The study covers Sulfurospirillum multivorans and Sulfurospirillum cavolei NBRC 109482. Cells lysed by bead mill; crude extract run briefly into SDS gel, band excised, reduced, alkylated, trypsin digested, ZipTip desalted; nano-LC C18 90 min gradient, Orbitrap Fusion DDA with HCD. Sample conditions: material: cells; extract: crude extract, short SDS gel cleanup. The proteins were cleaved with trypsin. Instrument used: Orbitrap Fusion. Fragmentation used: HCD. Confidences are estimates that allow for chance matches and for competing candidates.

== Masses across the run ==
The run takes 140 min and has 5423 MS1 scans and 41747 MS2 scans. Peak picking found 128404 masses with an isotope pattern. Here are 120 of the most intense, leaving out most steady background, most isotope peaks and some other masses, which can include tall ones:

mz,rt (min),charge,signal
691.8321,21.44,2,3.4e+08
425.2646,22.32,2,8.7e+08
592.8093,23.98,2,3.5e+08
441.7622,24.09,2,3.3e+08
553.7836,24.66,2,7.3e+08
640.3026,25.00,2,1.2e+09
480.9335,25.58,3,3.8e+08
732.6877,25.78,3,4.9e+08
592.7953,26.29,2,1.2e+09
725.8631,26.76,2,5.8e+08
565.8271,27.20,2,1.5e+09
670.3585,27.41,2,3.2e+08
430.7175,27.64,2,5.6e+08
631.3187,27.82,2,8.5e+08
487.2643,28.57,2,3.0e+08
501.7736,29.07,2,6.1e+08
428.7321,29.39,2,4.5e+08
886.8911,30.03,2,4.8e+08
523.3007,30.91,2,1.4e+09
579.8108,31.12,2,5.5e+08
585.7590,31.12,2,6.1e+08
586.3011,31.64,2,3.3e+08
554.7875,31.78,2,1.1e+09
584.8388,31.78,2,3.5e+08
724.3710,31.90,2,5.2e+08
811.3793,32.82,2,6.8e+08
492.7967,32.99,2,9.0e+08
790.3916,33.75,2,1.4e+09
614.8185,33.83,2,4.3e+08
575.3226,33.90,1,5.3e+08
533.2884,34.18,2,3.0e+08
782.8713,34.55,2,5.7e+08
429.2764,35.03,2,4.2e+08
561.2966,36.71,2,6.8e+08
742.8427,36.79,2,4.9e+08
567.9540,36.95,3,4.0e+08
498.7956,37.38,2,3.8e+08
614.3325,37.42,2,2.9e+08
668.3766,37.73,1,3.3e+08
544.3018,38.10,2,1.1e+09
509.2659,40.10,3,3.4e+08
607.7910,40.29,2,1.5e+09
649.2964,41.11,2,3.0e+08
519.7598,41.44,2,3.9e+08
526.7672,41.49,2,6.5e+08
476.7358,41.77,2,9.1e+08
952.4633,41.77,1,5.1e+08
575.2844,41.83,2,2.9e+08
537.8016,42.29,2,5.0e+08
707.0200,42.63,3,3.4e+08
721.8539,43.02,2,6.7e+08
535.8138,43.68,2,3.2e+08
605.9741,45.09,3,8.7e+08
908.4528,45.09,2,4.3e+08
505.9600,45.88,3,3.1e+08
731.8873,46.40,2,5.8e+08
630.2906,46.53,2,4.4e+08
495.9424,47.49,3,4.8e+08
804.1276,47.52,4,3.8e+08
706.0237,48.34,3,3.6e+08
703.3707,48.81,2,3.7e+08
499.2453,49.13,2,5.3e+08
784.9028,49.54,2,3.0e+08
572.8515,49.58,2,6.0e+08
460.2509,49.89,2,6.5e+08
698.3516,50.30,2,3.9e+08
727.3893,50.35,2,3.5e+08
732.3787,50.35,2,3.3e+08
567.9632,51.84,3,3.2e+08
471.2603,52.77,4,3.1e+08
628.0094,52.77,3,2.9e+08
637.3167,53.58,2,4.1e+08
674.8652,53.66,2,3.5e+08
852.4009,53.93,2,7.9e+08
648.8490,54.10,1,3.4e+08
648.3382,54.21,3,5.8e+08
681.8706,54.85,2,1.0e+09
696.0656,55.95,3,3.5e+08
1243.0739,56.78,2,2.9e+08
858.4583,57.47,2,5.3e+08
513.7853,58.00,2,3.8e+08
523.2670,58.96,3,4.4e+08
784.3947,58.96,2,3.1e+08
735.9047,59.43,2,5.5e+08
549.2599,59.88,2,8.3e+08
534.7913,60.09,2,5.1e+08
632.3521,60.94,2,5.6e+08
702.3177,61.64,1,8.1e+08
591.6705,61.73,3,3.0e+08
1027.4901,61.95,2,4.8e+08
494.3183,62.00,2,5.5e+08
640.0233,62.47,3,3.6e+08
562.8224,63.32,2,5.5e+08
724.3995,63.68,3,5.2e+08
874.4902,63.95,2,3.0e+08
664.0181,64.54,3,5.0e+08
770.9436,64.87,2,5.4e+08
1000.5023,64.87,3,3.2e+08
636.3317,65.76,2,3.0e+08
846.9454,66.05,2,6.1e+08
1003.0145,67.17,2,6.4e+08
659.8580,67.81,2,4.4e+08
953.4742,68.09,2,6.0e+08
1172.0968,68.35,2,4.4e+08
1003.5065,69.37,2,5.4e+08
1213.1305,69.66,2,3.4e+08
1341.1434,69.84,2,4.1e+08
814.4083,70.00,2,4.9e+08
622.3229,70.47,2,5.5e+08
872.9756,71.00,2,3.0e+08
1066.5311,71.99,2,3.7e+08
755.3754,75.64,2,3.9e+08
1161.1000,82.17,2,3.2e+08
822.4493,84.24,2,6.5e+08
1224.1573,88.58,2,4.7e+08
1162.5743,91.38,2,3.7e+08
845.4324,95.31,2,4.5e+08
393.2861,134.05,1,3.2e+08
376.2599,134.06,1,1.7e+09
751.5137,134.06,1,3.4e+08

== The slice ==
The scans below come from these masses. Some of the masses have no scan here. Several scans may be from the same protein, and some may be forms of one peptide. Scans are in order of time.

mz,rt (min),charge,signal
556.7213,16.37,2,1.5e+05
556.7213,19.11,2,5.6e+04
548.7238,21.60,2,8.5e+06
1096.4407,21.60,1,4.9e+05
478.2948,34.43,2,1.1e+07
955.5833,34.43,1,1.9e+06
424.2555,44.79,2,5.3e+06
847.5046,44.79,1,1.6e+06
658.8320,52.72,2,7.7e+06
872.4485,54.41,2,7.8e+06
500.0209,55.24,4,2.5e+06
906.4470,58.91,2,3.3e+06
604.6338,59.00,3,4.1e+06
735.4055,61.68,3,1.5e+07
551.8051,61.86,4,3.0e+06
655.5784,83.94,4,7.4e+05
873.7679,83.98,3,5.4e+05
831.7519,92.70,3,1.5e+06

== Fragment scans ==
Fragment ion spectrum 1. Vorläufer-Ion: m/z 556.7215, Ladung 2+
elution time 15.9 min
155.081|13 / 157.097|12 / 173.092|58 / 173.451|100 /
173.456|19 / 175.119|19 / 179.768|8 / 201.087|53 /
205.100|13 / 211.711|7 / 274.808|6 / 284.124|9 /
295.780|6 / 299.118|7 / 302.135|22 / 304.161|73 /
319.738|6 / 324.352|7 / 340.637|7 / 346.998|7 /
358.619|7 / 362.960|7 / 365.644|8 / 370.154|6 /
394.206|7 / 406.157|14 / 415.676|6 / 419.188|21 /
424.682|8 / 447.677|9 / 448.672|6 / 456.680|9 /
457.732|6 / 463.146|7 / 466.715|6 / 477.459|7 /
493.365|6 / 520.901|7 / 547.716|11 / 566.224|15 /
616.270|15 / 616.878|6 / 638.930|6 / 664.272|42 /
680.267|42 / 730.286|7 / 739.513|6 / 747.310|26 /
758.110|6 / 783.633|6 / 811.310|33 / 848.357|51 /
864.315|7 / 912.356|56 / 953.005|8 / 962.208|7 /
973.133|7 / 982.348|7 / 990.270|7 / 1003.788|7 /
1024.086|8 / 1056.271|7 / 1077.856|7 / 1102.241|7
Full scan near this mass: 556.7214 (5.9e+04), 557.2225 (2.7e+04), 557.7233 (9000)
Best match: AETMNM(+15.99)DER, almost certain
Identified fragments: 173.092 = a2; 175.119 = y1; 201.087 = b2; 284.124 = b3-H2O; 302.135 = b3; 304.161 = y2; 340.637 = y5 2+; 406.157 = y6 2+; 419.188 = y3; 424.682 = y7-CH4SO 2+; 447.677 = y7-H2O 2+; 456.680 = y7 2+; 547.716 = precursor-H2O 2+; 566.224 = y4; 616.270 = y5-CH4SO; 680.267 = y5; 747.310 = y6-CH4SO; 811.310 = y6; 848.357 = y7-CH4SO; 912.356 = y7

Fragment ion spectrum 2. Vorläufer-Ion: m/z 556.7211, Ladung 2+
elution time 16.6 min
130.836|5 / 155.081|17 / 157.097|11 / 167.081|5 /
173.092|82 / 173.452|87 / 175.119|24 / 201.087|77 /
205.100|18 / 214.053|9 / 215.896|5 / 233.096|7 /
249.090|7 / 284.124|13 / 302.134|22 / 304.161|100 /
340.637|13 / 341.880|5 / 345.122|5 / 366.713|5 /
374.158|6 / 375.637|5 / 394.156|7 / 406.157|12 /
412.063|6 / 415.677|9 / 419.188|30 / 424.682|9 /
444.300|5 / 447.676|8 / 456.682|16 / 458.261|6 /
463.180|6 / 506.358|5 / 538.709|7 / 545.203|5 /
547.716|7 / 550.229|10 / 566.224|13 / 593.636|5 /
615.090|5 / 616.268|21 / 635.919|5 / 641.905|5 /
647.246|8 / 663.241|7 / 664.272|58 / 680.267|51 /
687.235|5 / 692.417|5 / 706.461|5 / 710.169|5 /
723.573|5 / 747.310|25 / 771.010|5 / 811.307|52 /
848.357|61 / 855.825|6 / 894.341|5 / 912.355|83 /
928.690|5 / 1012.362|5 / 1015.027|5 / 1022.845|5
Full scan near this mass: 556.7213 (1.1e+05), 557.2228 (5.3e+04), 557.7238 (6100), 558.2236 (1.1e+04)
Same precursor as scan 1. The peaks in common include that scan's y3, y4, y5, y5 2+, y6, y6 2+, y7 and y7 2+.
Best match: AETMNM(+15.99)DER, highly likely; or AETM(+15.99)NMDER, less likely
Identified fragments (best match): 173.092 = a2; 175.119 = y1; 201.087 = b2; 205.100 = int. TM-CO; 233.096 = int. TM; 284.124 = b3-H2O; 302.134 = b3; 304.161 = y2; 340.637 = y5 2+; 374.158 = y6-CH4SO 2+; 406.157 = y6 2+; 419.188 = y3; 424.682 = y7-CH4SO 2+; 447.676 = y7-H2O 2+; 456.682 = y7 2+; 547.716 = precursor-H2O 2+; 566.224 = y4; 616.268 = y5-CH4SO; 663.241 = y5-NH3; 680.267 = y5; 747.310 = y6-CH4SO; 811.307 = y6; 848.357 = y7-CH4SO; 894.341 = y7-H2O; 912.355 = y7

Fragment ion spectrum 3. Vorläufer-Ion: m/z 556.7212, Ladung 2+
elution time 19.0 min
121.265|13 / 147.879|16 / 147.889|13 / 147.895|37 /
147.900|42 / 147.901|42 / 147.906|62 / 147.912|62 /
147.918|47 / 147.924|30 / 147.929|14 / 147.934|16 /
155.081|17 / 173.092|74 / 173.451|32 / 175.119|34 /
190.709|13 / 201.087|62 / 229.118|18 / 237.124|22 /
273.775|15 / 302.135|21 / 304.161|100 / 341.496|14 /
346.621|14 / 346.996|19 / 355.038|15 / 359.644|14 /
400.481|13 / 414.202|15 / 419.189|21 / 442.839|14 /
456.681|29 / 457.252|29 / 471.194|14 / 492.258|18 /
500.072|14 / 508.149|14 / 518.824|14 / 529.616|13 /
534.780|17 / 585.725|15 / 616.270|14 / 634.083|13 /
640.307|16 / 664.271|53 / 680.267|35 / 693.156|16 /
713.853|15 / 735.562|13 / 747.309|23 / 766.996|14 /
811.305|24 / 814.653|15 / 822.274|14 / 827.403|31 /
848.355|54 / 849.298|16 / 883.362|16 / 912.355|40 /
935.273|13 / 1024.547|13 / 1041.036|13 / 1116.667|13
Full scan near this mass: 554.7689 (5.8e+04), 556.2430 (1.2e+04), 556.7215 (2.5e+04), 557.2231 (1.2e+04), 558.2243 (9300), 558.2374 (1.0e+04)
The same precursor as scan 2, but 2 min later. A modification may sit on another residue here, which would move the fragments between the two sites. Shared peaks include scan 2's b2, b3, y1, y2, y3, y6, y7 and y7 2+.
Best match: AETM(+15.99)NMDER, more likely than not; or AETMNM(+15.99)DER, less likely
Identified fragments (best match): 173.092 = a2; 175.119 = y1; 201.087 = b2; 302.135 = b3; 304.161 = y2; 419.189 = y3; 456.681 = y7 2+; 508.149 = int. M(+15.99)NMD; 664.271 = y5; 747.309 = y6-CH4SO; 811.305 = y6; 848.355 = y7-CH4SO; 912.355 = y7

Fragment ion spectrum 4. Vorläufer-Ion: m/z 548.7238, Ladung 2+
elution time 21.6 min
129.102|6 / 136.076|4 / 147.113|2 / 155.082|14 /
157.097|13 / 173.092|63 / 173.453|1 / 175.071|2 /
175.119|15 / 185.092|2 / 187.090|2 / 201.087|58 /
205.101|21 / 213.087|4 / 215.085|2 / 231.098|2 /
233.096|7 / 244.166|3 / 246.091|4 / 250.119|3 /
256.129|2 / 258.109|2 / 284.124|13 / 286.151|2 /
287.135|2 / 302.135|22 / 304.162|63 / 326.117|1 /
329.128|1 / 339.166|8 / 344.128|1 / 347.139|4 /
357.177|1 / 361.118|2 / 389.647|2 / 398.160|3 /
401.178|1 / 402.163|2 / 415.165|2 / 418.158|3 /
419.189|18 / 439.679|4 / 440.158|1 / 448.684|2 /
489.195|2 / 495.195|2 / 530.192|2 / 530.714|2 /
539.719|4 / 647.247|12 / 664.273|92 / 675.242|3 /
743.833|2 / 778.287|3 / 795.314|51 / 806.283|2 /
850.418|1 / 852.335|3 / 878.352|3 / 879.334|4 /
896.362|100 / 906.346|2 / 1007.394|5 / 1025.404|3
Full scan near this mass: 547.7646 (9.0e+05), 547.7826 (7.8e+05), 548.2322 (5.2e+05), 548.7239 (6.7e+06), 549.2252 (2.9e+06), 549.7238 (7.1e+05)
Against scan 2, this peptide measures about 15.99 Da lighter. The peaks in common include scan 2's b2, b3, y1, y2 and y3. Moved by the same mass, divided by the ion's charge: scan 2's y5 to 664.273, y6 to 795.314, y6 2+ to 398.160, y7 to 896.362, y7 2+ to 448.684.
Best match: AETMNMDER, almost certain
Identified fragments: 173.092 = a2; 175.119 = y1; 201.087 = b2; 205.101 = int. TM-CO; 213.087 = int. ET-H2O; 215.085 = int. TM-H2O; 231.098 = int. ET; 233.096 = int. TM; 246.091 = int. MN; 284.124 = b3-H2O; 286.151 = y2-H2O; 287.135 = y2-NH3; 302.135 = b3; 304.162 = y2; 329.128 = int. TMN-H2O; 347.139 = int. TMN; 361.118 = int. NMD; 389.647 = y6-NH3 2+; 398.160 = y6 2+; 401.178 = y3-H2O; 402.163 = y3-NH3; 415.165 = b4-H2O; 419.189 = y3; 439.679 = y7-H2O 2+; 448.684 = y7 2+; 530.192 = b5-NH3; 539.719 = precursor-H2O 2+; 647.247 = y5-NH3; 664.273 = y5; 778.287 = y6-NH3; 795.314 = y6; 878.352 = y7-H2O; 879.334 = y7-NH3; 896.362 = y7; 1007.394 = y8-H2O; 1025.404 = y8

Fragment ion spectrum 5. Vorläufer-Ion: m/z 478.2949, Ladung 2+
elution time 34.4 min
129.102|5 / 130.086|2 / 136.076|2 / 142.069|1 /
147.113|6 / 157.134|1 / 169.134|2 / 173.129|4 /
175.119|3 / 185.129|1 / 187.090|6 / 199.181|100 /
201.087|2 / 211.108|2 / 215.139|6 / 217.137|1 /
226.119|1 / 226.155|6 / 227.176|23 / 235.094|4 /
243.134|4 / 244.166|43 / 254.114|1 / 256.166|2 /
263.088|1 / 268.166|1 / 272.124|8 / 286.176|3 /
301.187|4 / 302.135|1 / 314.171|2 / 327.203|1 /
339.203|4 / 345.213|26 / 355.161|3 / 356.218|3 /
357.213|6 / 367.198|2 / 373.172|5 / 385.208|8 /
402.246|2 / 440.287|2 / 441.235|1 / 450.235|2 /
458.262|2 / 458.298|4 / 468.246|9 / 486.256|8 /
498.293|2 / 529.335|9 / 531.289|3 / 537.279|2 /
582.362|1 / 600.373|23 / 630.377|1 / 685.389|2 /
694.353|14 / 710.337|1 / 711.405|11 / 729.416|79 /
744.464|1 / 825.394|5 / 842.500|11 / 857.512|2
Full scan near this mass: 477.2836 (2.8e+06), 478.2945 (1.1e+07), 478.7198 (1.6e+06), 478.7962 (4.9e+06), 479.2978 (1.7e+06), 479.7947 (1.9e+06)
Best match: LIEAAITPK, almost certain
Identified fragments: 129.102 = y1-H2O; 130.086 = y1-NH3; 147.113 = y1; 157.134 = int. AI-CO; 185.129 = int. AI; 199.181 = a2; 201.087 = int. EA; 215.139 = int. IT; 226.155 = y2-H2O; 227.176 = b2; 243.134 = int. IE; 244.166 = y2; 254.114 = int. EAA-H2O; 256.166 = y5-H2O 2+; 268.166 = int. AIT-H2O; 272.124 = int. EAA; 286.176 = int. AIT; 314.171 = int. IEA; 327.203 = y3-H2O; 345.213 = y3; 356.218 = b3; 357.213 = int. AAIT; 385.208 = int. IEAA; 440.287 = y4-H2O; 458.298 = y4; 498.293 = b5; 529.335 = y5; 582.362 = y6-H2O; 600.373 = y6; 711.405 = y7-H2O; 729.416 = y7; 842.500 = y8

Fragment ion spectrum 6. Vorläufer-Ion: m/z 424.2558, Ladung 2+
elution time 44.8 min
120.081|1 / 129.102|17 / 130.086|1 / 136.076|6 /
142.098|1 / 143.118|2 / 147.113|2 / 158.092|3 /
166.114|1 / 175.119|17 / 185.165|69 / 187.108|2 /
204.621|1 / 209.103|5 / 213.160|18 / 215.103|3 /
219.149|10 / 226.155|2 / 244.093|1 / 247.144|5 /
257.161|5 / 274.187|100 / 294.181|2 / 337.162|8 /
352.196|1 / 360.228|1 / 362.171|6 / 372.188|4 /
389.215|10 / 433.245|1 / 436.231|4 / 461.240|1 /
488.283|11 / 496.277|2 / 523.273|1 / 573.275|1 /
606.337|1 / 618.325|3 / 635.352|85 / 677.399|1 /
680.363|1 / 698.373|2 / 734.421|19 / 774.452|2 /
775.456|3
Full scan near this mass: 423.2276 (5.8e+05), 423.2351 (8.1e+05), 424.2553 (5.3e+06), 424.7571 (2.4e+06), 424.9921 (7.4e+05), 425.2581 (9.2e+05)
Best match: IVFVDVR, almost certain
Identified fragments: 120.081 = imm. F; 158.092 = y1-NH3; 175.119 = y1; 185.165 = a2; 187.108 = int. VD-CO; 213.160 = b2; 215.103 = int. VD; 219.149 = int. VF-CO; 247.144 = int. VF; 257.161 = y2-NH3; 274.187 = y2; 360.228 = b3; 362.171 = int. FVD; 372.188 = y3-NH3; 389.215 = y3; 461.240 = int. VFVD; 488.283 = y4; 618.325 = y5-NH3; 635.352 = y5; 734.421 = y6

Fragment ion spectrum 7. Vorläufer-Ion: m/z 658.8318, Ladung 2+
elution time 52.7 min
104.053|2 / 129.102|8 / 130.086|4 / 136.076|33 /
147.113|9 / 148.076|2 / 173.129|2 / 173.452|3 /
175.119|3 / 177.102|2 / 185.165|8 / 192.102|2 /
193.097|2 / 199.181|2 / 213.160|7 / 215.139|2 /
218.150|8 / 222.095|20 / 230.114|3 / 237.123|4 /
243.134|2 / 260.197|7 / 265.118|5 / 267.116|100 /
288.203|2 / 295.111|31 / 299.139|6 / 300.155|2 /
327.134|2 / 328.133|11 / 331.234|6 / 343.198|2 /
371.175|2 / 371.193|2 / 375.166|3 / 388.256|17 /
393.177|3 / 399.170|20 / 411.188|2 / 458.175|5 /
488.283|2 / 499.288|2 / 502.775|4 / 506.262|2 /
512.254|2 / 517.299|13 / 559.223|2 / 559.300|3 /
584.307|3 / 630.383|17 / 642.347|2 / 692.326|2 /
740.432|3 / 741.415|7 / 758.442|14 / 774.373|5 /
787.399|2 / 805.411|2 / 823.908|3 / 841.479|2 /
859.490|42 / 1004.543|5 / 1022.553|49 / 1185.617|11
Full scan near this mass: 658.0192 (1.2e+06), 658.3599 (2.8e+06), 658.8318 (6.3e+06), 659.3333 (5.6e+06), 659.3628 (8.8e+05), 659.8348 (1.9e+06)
Best match: MYYTQLEGLAK, almost certain
Identified fragments: 104.053 = imm. M; 129.102 = y1-H2O; 130.086 = y1-NH3; 136.076 = imm. Y; 147.113 = y1; 215.139 = int. LE-CO; 218.150 = y2; 230.114 = int. TQ; 237.123 = int. YT-CO; 243.134 = int. LE; 265.118 = int. YT; 267.116 = a2; 295.111 = b2; 299.139 = int. YY-CO; 300.155 = int. LEG; 327.134 = int. YY; 331.234 = y3; 343.198 = int. TQL; 371.193 = int. QLE; 375.166 = int. YTQ-H2O; 388.256 = y4; 393.177 = int. YTQ; 458.175 = b3; 499.288 = y5-H2O; 502.775 = y9-H2O 2+; 506.262 = int. YTQL; 517.299 = y5; 559.223 = b4; 584.307 = y10-H2O 2+; 630.383 = y6; 740.432 = y7-H2O; 741.415 = y7-NH3; 758.442 = y7; 841.479 = y8-H2O; 859.490 = y8; 1004.543 = y9-H2O; 1022.553 = y9; 1185.617 = y10

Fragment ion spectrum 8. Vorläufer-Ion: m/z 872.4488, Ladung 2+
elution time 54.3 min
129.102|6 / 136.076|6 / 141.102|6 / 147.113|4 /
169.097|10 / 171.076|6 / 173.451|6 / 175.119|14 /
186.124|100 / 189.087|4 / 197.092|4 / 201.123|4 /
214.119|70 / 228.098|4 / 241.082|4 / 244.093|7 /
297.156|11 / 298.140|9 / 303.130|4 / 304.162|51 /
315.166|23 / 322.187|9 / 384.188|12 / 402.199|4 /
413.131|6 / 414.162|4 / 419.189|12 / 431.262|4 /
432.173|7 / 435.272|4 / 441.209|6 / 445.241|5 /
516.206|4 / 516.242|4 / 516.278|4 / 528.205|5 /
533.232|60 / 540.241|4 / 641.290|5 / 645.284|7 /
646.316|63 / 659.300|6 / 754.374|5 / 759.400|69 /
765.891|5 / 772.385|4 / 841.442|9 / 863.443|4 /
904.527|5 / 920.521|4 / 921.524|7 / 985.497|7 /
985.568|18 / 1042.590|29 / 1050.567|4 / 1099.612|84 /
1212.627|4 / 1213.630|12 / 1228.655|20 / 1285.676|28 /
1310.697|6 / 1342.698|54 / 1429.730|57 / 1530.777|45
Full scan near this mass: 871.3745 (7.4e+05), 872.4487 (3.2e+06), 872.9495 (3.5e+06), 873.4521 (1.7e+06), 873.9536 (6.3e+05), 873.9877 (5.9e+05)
Best match: NVTSGGEGGLLLINDER, almost certain
Identified fragments: 171.076 = int. TS-H2O; 175.119 = y1; 186.124 = a2; 189.087 = int. TS; 197.092 = b2-NH3; 201.123 = int. VT; 214.119 = b2; 244.093 = int. GGE; 297.156 = b3-H2O; 298.140 = b3-NH3; 303.130 = int. TSGG; 304.162 = y2; 315.166 = b3; 384.188 = b4-H2O; 402.199 = b4; 419.189 = y3; 441.209 = b5-H2O; 516.206 = y4-NH3; 516.242 = b6; 533.232 = y4; 645.284 = b7; 646.316 = y5; 759.400 = y6; 765.891 = y15 2+; 863.443 = precursor-H2O 2+; 985.497 = b11; 985.568 = y8; 1042.590 = y9; 1099.612 = y10; 1228.655 = y11; 1285.676 = y12; 1342.698 = y13; 1429.730 = y14; 1530.777 = y15
Another precursor seems to contribute: IAHILENIPLDAPSNK [z=2] - 147.113 = y1; 322.187 = b3; 435.272 = b4; 445.241 = y4; 516.278 = y5; 841.442 = y8; 904.527 = b8; 1310.697 = y12

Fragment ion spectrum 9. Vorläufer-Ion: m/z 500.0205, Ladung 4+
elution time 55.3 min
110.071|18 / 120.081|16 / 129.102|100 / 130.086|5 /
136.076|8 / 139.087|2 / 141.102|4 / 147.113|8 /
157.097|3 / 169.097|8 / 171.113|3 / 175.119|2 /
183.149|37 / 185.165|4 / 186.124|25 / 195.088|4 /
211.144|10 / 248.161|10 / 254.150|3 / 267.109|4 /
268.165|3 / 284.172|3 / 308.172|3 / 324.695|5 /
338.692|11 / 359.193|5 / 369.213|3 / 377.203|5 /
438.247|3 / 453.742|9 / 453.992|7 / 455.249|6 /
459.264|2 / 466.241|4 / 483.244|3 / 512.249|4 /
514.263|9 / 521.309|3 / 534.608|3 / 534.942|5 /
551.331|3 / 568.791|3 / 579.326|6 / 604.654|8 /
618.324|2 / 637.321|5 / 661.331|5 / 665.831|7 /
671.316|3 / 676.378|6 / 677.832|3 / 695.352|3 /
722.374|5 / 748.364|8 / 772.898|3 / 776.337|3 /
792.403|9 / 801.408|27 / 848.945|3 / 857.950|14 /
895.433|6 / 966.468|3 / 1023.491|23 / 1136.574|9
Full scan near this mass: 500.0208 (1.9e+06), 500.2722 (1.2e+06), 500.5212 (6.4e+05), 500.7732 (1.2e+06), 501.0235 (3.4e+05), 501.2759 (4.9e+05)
Best match: GKPLGTIGHLGAFSFHETK, almost certain
Identified fragments: 110.071 = imm. H; 120.081 = imm. F; 129.102 = y1-H2O; 130.086 = y1-NH3; 147.113 = y1; 169.097 = b2-NH3; 171.113 = int. LG; 183.149 = int. PL-CO; 186.124 = b2; 195.088 = int. GH; 211.144 = int. PL; 248.161 = y2; 267.109 = int. HE; 268.165 = int. PLG; 308.172 = int. IGH; 359.193 = y3-H2O; 369.213 = int. PLGT; 377.203 = y3; 453.742 = y17 4+; 453.992 = y17 4+ M+1; 512.249 = y9 2+; 514.263 = y4; 534.608 = y15 3+; 534.942 = y15 3+ M+1; 568.791 = y10 2+; 604.654 = y17 3+; 637.321 = y11 2+; 661.331 = y5; 665.831 = y12 2+; 722.374 = y13 2+; 748.364 = y6; 772.898 = y14 2+; 792.403 = y15-H2O 2+; 801.408 = y15 2+; 848.945 = y16-H2O 2+; 857.950 = y16 2+; 895.433 = y7; 966.468 = y8; 1023.491 = y9; 1136.574 = y10

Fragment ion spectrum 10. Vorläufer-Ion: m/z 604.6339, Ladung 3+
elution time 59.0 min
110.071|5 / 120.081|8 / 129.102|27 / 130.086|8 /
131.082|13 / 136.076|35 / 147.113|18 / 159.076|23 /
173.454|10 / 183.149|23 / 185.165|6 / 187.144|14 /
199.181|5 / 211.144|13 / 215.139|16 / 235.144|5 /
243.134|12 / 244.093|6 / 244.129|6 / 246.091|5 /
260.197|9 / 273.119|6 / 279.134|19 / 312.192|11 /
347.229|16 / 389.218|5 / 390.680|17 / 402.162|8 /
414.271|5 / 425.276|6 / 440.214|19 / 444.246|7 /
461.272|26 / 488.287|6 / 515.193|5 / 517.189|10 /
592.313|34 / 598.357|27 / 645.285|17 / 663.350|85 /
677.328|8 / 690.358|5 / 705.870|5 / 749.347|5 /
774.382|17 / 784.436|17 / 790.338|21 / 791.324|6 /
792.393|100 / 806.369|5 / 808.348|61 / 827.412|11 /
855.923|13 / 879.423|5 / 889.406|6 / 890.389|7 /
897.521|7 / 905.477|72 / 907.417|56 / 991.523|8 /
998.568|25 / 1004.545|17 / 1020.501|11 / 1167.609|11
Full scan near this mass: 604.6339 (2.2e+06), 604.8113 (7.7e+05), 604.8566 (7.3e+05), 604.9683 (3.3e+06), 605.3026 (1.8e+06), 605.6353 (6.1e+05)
Best match: TGNEDKYVLEAMNSLK, almost certain
Identified fragments: 129.102 = y1-H2O; 130.086 = y1-NH3; 131.082 = a2; 136.076 = imm. Y; 147.113 = y1; 159.076 = b2; 215.139 = int. LE-CO; 243.134 = int. LE; 244.093 = int. NE; 244.129 = int. DK; 246.091 = int. MN; 260.197 = y2; 273.119 = b3; 347.229 = y3; 402.162 = b4; 444.246 = y4-NH3; 461.272 = y4; 517.189 = b5; 592.313 = y5; 645.285 = b6; 663.350 = y6; 705.870 = y12 2+; 774.382 = y7-H2O; 790.338 = b7-H2O; 791.324 = b7-NH3; 792.393 = y7; 808.348 = b7; 827.412 = y14 2+; 855.923 = y15 2+; 879.423 = a8; 889.406 = b8-H2O; 890.389 = b8-NH3; 905.477 = y8; 907.417 = b8; 1004.545 = y9; 1020.501 = b9; 1167.609 = y10

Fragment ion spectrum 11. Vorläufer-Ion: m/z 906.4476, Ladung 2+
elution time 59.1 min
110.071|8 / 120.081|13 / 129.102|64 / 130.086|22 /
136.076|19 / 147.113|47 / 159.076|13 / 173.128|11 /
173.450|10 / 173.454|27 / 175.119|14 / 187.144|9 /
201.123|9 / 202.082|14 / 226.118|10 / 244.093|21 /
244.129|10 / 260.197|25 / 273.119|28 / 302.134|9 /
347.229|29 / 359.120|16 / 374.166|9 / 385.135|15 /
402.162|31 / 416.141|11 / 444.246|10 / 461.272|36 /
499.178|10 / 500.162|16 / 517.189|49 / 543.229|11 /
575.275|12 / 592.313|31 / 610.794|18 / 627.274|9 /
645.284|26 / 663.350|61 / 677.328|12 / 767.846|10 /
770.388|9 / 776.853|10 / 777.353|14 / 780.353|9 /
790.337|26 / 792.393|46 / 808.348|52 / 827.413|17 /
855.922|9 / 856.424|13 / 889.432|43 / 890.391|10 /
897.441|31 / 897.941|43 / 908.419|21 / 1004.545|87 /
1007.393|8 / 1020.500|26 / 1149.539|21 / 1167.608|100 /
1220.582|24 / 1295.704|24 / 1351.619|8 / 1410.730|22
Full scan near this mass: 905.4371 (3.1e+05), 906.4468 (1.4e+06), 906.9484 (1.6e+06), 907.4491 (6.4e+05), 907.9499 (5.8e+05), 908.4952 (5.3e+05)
The same neutral mass as scan 10, in a different charge state and at about the same time. The peaks in common include scan 10's y4, y5, y6, y7, y9, y10, y14 2+ and y15 2+.
Best match: TGNEDKYVLEAMNSLK, almost certain
Identified fragments: 129.102 = y1-H2O; 130.086 = y1-NH3; 136.076 = imm. Y; 147.113 = y1; 159.076 = b2; 173.128 = int. SL-CO; 201.123 = int. SL; 202.082 = int. NS; 244.093 = int. NE; 244.129 = int. DK; 260.197 = y2; 273.119 = b3; 347.229 = y3; 359.120 = int. NED; 374.166 = a4; 385.135 = b4-NH3; 402.162 = b4; 416.141 = int. GNED; 444.246 = y4-NH3; 461.272 = y4; 499.178 = b5-H2O; 500.162 = b5-NH3; 517.189 = b5; 575.275 = b10 2+; 592.313 = y5; 610.794 = b11 2+; 627.274 = b6-H2O; 645.284 = b6; 663.350 = y6; 767.846 = b14-H2O 2+; 770.388 = y13 2+; 776.853 = b14 2+; 777.353 = b14 2+ M+1; 780.353 = a7; 790.337 = b7-H2O; 792.393 = y7; 808.348 = b7; 827.413 = y14 2+; 855.922 = y15 2+; 856.424 = y15 2+ M+1; 890.391 = b8-NH3; 897.441 = precursor-H2O 2+; 897.941 = precursor-NH3 2+; 1004.545 = y9; 1020.500 = b9; 1149.539 = b10; 1167.608 = y10; 1220.582 = b11; 1295.704 = y11; 1351.619 = b12; 1410.730 = y12

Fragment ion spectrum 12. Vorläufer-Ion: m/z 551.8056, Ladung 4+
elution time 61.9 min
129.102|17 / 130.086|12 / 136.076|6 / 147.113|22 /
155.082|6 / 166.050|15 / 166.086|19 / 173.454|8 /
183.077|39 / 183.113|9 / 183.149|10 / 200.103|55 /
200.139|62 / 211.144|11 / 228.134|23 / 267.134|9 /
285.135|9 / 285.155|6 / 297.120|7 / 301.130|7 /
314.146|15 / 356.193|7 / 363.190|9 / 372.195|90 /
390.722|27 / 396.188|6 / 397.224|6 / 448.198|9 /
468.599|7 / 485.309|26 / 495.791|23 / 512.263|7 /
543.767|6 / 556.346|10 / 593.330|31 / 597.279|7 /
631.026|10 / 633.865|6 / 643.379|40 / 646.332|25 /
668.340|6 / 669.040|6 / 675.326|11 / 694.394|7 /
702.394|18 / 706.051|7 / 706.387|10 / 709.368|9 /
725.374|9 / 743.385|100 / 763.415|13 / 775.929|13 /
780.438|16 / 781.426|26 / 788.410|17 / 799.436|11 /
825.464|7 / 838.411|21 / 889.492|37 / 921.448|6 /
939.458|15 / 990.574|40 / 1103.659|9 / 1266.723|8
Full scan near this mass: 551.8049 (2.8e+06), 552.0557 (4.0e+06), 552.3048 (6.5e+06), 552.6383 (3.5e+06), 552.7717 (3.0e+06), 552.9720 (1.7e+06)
Best match: AQNIGAVFHYIPLHSAPAGLK, almost certain
Identified fragments: 129.102 = y1-H2O; 130.086 = y1-NH3; 136.076 = imm. Y; 147.113 = y1; 183.077 = b2-NH3; 183.149 = int. IP-CO; 200.103 = b2; 200.139 = int. NI-CO; 211.144 = int. IP; 228.134 = int. NI; 285.135 = int. FH; 285.155 = int. NIG; 297.120 = b3-NH3; 301.130 = int. HY; 314.146 = b3; 356.193 = int. QNI; 390.722 = y8 2+; 448.198 = int. FHY; 468.599 = y13 3+; 485.309 = y5; 495.791 = y10 2+; 556.346 = y6; 593.330 = y17 3+; 631.026 = y18 3+; 633.865 = y12 2+; 643.379 = y7; 669.040 = y19 3+; 702.394 = y13 2+; 763.415 = y8-NH3; 775.929 = y14 2+; 780.438 = y8; 781.426 = b14 2+; 825.464 = y15 2+; 889.492 = y17 2+; 990.574 = y10; 1103.659 = y11; 1266.723 = y12

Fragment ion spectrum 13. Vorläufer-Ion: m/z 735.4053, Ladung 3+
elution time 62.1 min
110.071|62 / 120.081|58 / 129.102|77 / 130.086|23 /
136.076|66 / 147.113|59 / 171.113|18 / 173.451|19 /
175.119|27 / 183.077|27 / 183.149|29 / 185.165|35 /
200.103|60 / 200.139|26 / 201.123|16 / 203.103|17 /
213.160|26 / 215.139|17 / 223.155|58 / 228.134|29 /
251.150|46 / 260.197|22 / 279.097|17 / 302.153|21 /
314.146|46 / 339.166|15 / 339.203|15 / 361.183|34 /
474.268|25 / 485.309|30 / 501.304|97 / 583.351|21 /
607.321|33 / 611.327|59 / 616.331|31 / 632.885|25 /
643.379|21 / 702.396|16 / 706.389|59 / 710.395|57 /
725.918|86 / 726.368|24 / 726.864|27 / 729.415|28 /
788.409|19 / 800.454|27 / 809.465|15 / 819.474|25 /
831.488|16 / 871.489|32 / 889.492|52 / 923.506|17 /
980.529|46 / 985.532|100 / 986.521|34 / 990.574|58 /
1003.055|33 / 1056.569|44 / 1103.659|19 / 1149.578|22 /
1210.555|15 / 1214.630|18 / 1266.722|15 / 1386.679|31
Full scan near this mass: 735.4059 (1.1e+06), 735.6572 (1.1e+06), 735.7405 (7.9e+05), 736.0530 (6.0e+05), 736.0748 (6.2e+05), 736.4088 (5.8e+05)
Same neutral mass as scan 12, in a different charge state and at about the same time. The peaks in common include scan 12's y1, y5, y7, y10, y11, y12, y13 2+ and y17 2+.
Best match: AQNIGAVFHYIPLHSAPAGLK, almost certain
Identified fragments: 110.071 = imm. H; 120.081 = imm. F; 129.102 = y1-H2O; 130.086 = y1-NH3; 136.076 = imm. Y; 147.113 = y1; 183.077 = b2-NH3; 200.103 = b2; 228.134 = int. GAV; 260.197 = y2; 314.146 = b3; 339.203 = int. PAGL; 485.309 = y5; 643.379 = y7; 702.396 = y13 2+; 889.492 = y17 2+; 990.574 = y10; 1003.055 = y19 2+; 1103.659 = y11; 1214.630 = b11; 1266.722 = y12
Another precursor seems to contribute: HIEVQVIGDSFGNVVHIGER [z=3] - 175.119 = y1; 251.150 = b2; 361.183 = y3; 474.268 = y4; 607.321 = b5; 611.327 = y5; 706.389 = b6; 710.395 = y6; 809.465 = y7; 819.474 = b7; 923.506 = y8; 980.529 = y9; 1386.679 = y13

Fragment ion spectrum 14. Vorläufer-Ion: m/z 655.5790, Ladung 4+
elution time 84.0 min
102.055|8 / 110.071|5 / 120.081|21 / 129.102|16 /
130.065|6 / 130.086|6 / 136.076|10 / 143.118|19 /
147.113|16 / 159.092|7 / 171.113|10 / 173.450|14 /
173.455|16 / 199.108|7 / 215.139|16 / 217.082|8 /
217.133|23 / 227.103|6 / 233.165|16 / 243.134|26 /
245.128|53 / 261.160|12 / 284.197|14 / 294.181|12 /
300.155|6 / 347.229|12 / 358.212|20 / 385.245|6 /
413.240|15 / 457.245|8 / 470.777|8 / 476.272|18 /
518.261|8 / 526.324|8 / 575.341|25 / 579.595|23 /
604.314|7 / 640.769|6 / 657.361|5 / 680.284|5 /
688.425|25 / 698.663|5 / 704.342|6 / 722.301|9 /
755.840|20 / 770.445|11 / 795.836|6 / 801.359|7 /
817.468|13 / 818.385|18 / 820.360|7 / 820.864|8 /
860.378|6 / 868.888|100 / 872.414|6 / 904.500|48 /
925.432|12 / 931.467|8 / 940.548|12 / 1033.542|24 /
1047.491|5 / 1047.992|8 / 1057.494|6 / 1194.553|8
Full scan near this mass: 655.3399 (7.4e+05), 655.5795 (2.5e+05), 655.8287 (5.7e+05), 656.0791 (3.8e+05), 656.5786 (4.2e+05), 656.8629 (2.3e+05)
Best match: GLIELPFIPEGC(+57.02)VHNAHMFYFK, almost certain
Identified fragments: 102.055 = imm. E; 110.071 = imm. H; 120.081 = imm. F; 129.102 = y1-H2O; 130.086 = y1-NH3; 136.076 = imm. Y; 143.118 = a2; 147.113 = y1; 171.113 = b2; 284.197 = b3; 294.181 = y2; 358.212 = int. LPF; 385.245 = a4; 413.240 = b4; 457.245 = y3; 526.324 = b5; 579.595 = y14 3+; 604.314 = y4; 680.284 = int. PEGC(+57.02)VH; 698.663 = y17 3+; 755.840 = y12 2+; 770.445 = b7; 820.360 = y13 2+; 820.864 = y13 2+ M+1; 860.378 = y14-NH3 2+; 868.888 = y14 2+; 872.414 = y6; 925.432 = y15 2+; 1047.491 = y17 2+; 1047.992 = y17 2+ M+1; 1057.494 = y8; 1194.553 = y9

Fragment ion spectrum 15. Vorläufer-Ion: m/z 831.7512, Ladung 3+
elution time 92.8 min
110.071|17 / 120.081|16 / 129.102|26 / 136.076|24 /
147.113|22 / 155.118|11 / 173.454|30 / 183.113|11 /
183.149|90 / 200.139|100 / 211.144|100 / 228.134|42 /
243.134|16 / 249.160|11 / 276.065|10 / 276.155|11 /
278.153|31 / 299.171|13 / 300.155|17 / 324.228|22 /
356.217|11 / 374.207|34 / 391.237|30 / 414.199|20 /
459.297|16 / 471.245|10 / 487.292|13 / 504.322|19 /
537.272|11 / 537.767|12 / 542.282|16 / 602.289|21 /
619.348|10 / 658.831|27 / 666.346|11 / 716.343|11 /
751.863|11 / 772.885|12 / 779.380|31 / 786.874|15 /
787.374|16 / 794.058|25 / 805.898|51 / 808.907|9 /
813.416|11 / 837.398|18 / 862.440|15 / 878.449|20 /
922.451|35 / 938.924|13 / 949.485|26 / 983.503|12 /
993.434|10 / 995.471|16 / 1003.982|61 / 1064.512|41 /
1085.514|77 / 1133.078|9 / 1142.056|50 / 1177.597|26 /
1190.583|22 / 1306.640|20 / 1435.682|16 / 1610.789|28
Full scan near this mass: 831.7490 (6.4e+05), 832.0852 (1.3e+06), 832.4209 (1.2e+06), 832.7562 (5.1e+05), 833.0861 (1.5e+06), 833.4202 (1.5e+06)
Best match: LPLYYGITHEEIDAVC(+57.02)DILMK, almost certain
Identified fragments: 110.071 = imm. H; 129.102 = y1-H2O; 136.076 = imm. Y; 147.113 = y1; 183.149 = a2; 211.144 = b2; 243.134 = int. EI; 276.065 = int. C(+57.02)D; 278.153 = y2; 300.155 = int. IDA; 324.228 = b3; 374.207 = y3-NH3; 391.237 = y3; 459.297 = a4; 487.292 = b4; 504.322 = y4; 537.272 = int. PLYY; 619.348 = y5; 658.831 = b11 2+; 772.885 = b13 2+; 779.380 = y6; 786.874 = y13 2+; 787.374 = y13 2+ M+1; 794.058 = y20 3+; 837.398 = y14 2+; 878.449 = y7; 922.451 = y16 2+; 949.485 = y8; 995.471 = b17 2+; 1003.982 = y17 2+; 1064.512 = y9; 1085.514 = y18 2+; 1142.056 = y19 2+; 1177.597 = y10; 1190.583 = y20 2+; 1306.640 = y11; 1435.682 = y12

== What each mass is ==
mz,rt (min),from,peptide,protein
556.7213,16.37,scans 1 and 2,AETMNM(+15.99)DER,rffA
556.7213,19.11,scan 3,AETM(+15.99)NMDER (site uncertain),rffA
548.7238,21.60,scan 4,AETMNMDER,rffA
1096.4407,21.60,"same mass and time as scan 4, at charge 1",AETMNMDER,rffA
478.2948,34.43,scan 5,LIEAAITPK,rffA
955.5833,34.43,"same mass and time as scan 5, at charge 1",LIEAAITPK,rffA
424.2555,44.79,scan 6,IVFVDVR,rffA
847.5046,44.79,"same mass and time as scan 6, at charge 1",IVFVDVR,rffA
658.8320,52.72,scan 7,MYYTQLEGLAK,rffA
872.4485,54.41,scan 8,NVTSGGEGGLLLINDER,rffA
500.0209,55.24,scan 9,GKPLGTIGHLGAFSFHETK,rffA
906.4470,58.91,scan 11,TGNEDKYVLEAMNSLK,rffA
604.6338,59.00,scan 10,TGNEDKYVLEAMNSLK,rffA
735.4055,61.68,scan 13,AQNIGAVFHYIPLHSAPAGLK,rffA
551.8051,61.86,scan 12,AQNIGAVFHYIPLHSAPAGLK,rffA
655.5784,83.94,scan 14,GLIELPFIPEGC(+57.02)VHNAHMFYFK,rffA
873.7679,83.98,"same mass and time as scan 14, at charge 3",GLIELPFIPEGC(+57.02)VHNAHMFYFK,rffA
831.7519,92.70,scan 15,LPLYYGITHEEIDAVC(+57.02)DILMK,rffA

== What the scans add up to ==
- Scans 1, 2, 3, 4, 5, 6, 7, 8, 9, 10, 11, 12, 13, 14 and 15: 10 peptides of Lipopolysaccharide biosynthesis protein RffA (rffA, A0AA86DYR3). These scans cover residues 10-25, 95-119, 163-198, 263-273, 275-296, 312-332 and 353-373 of its 377 residues.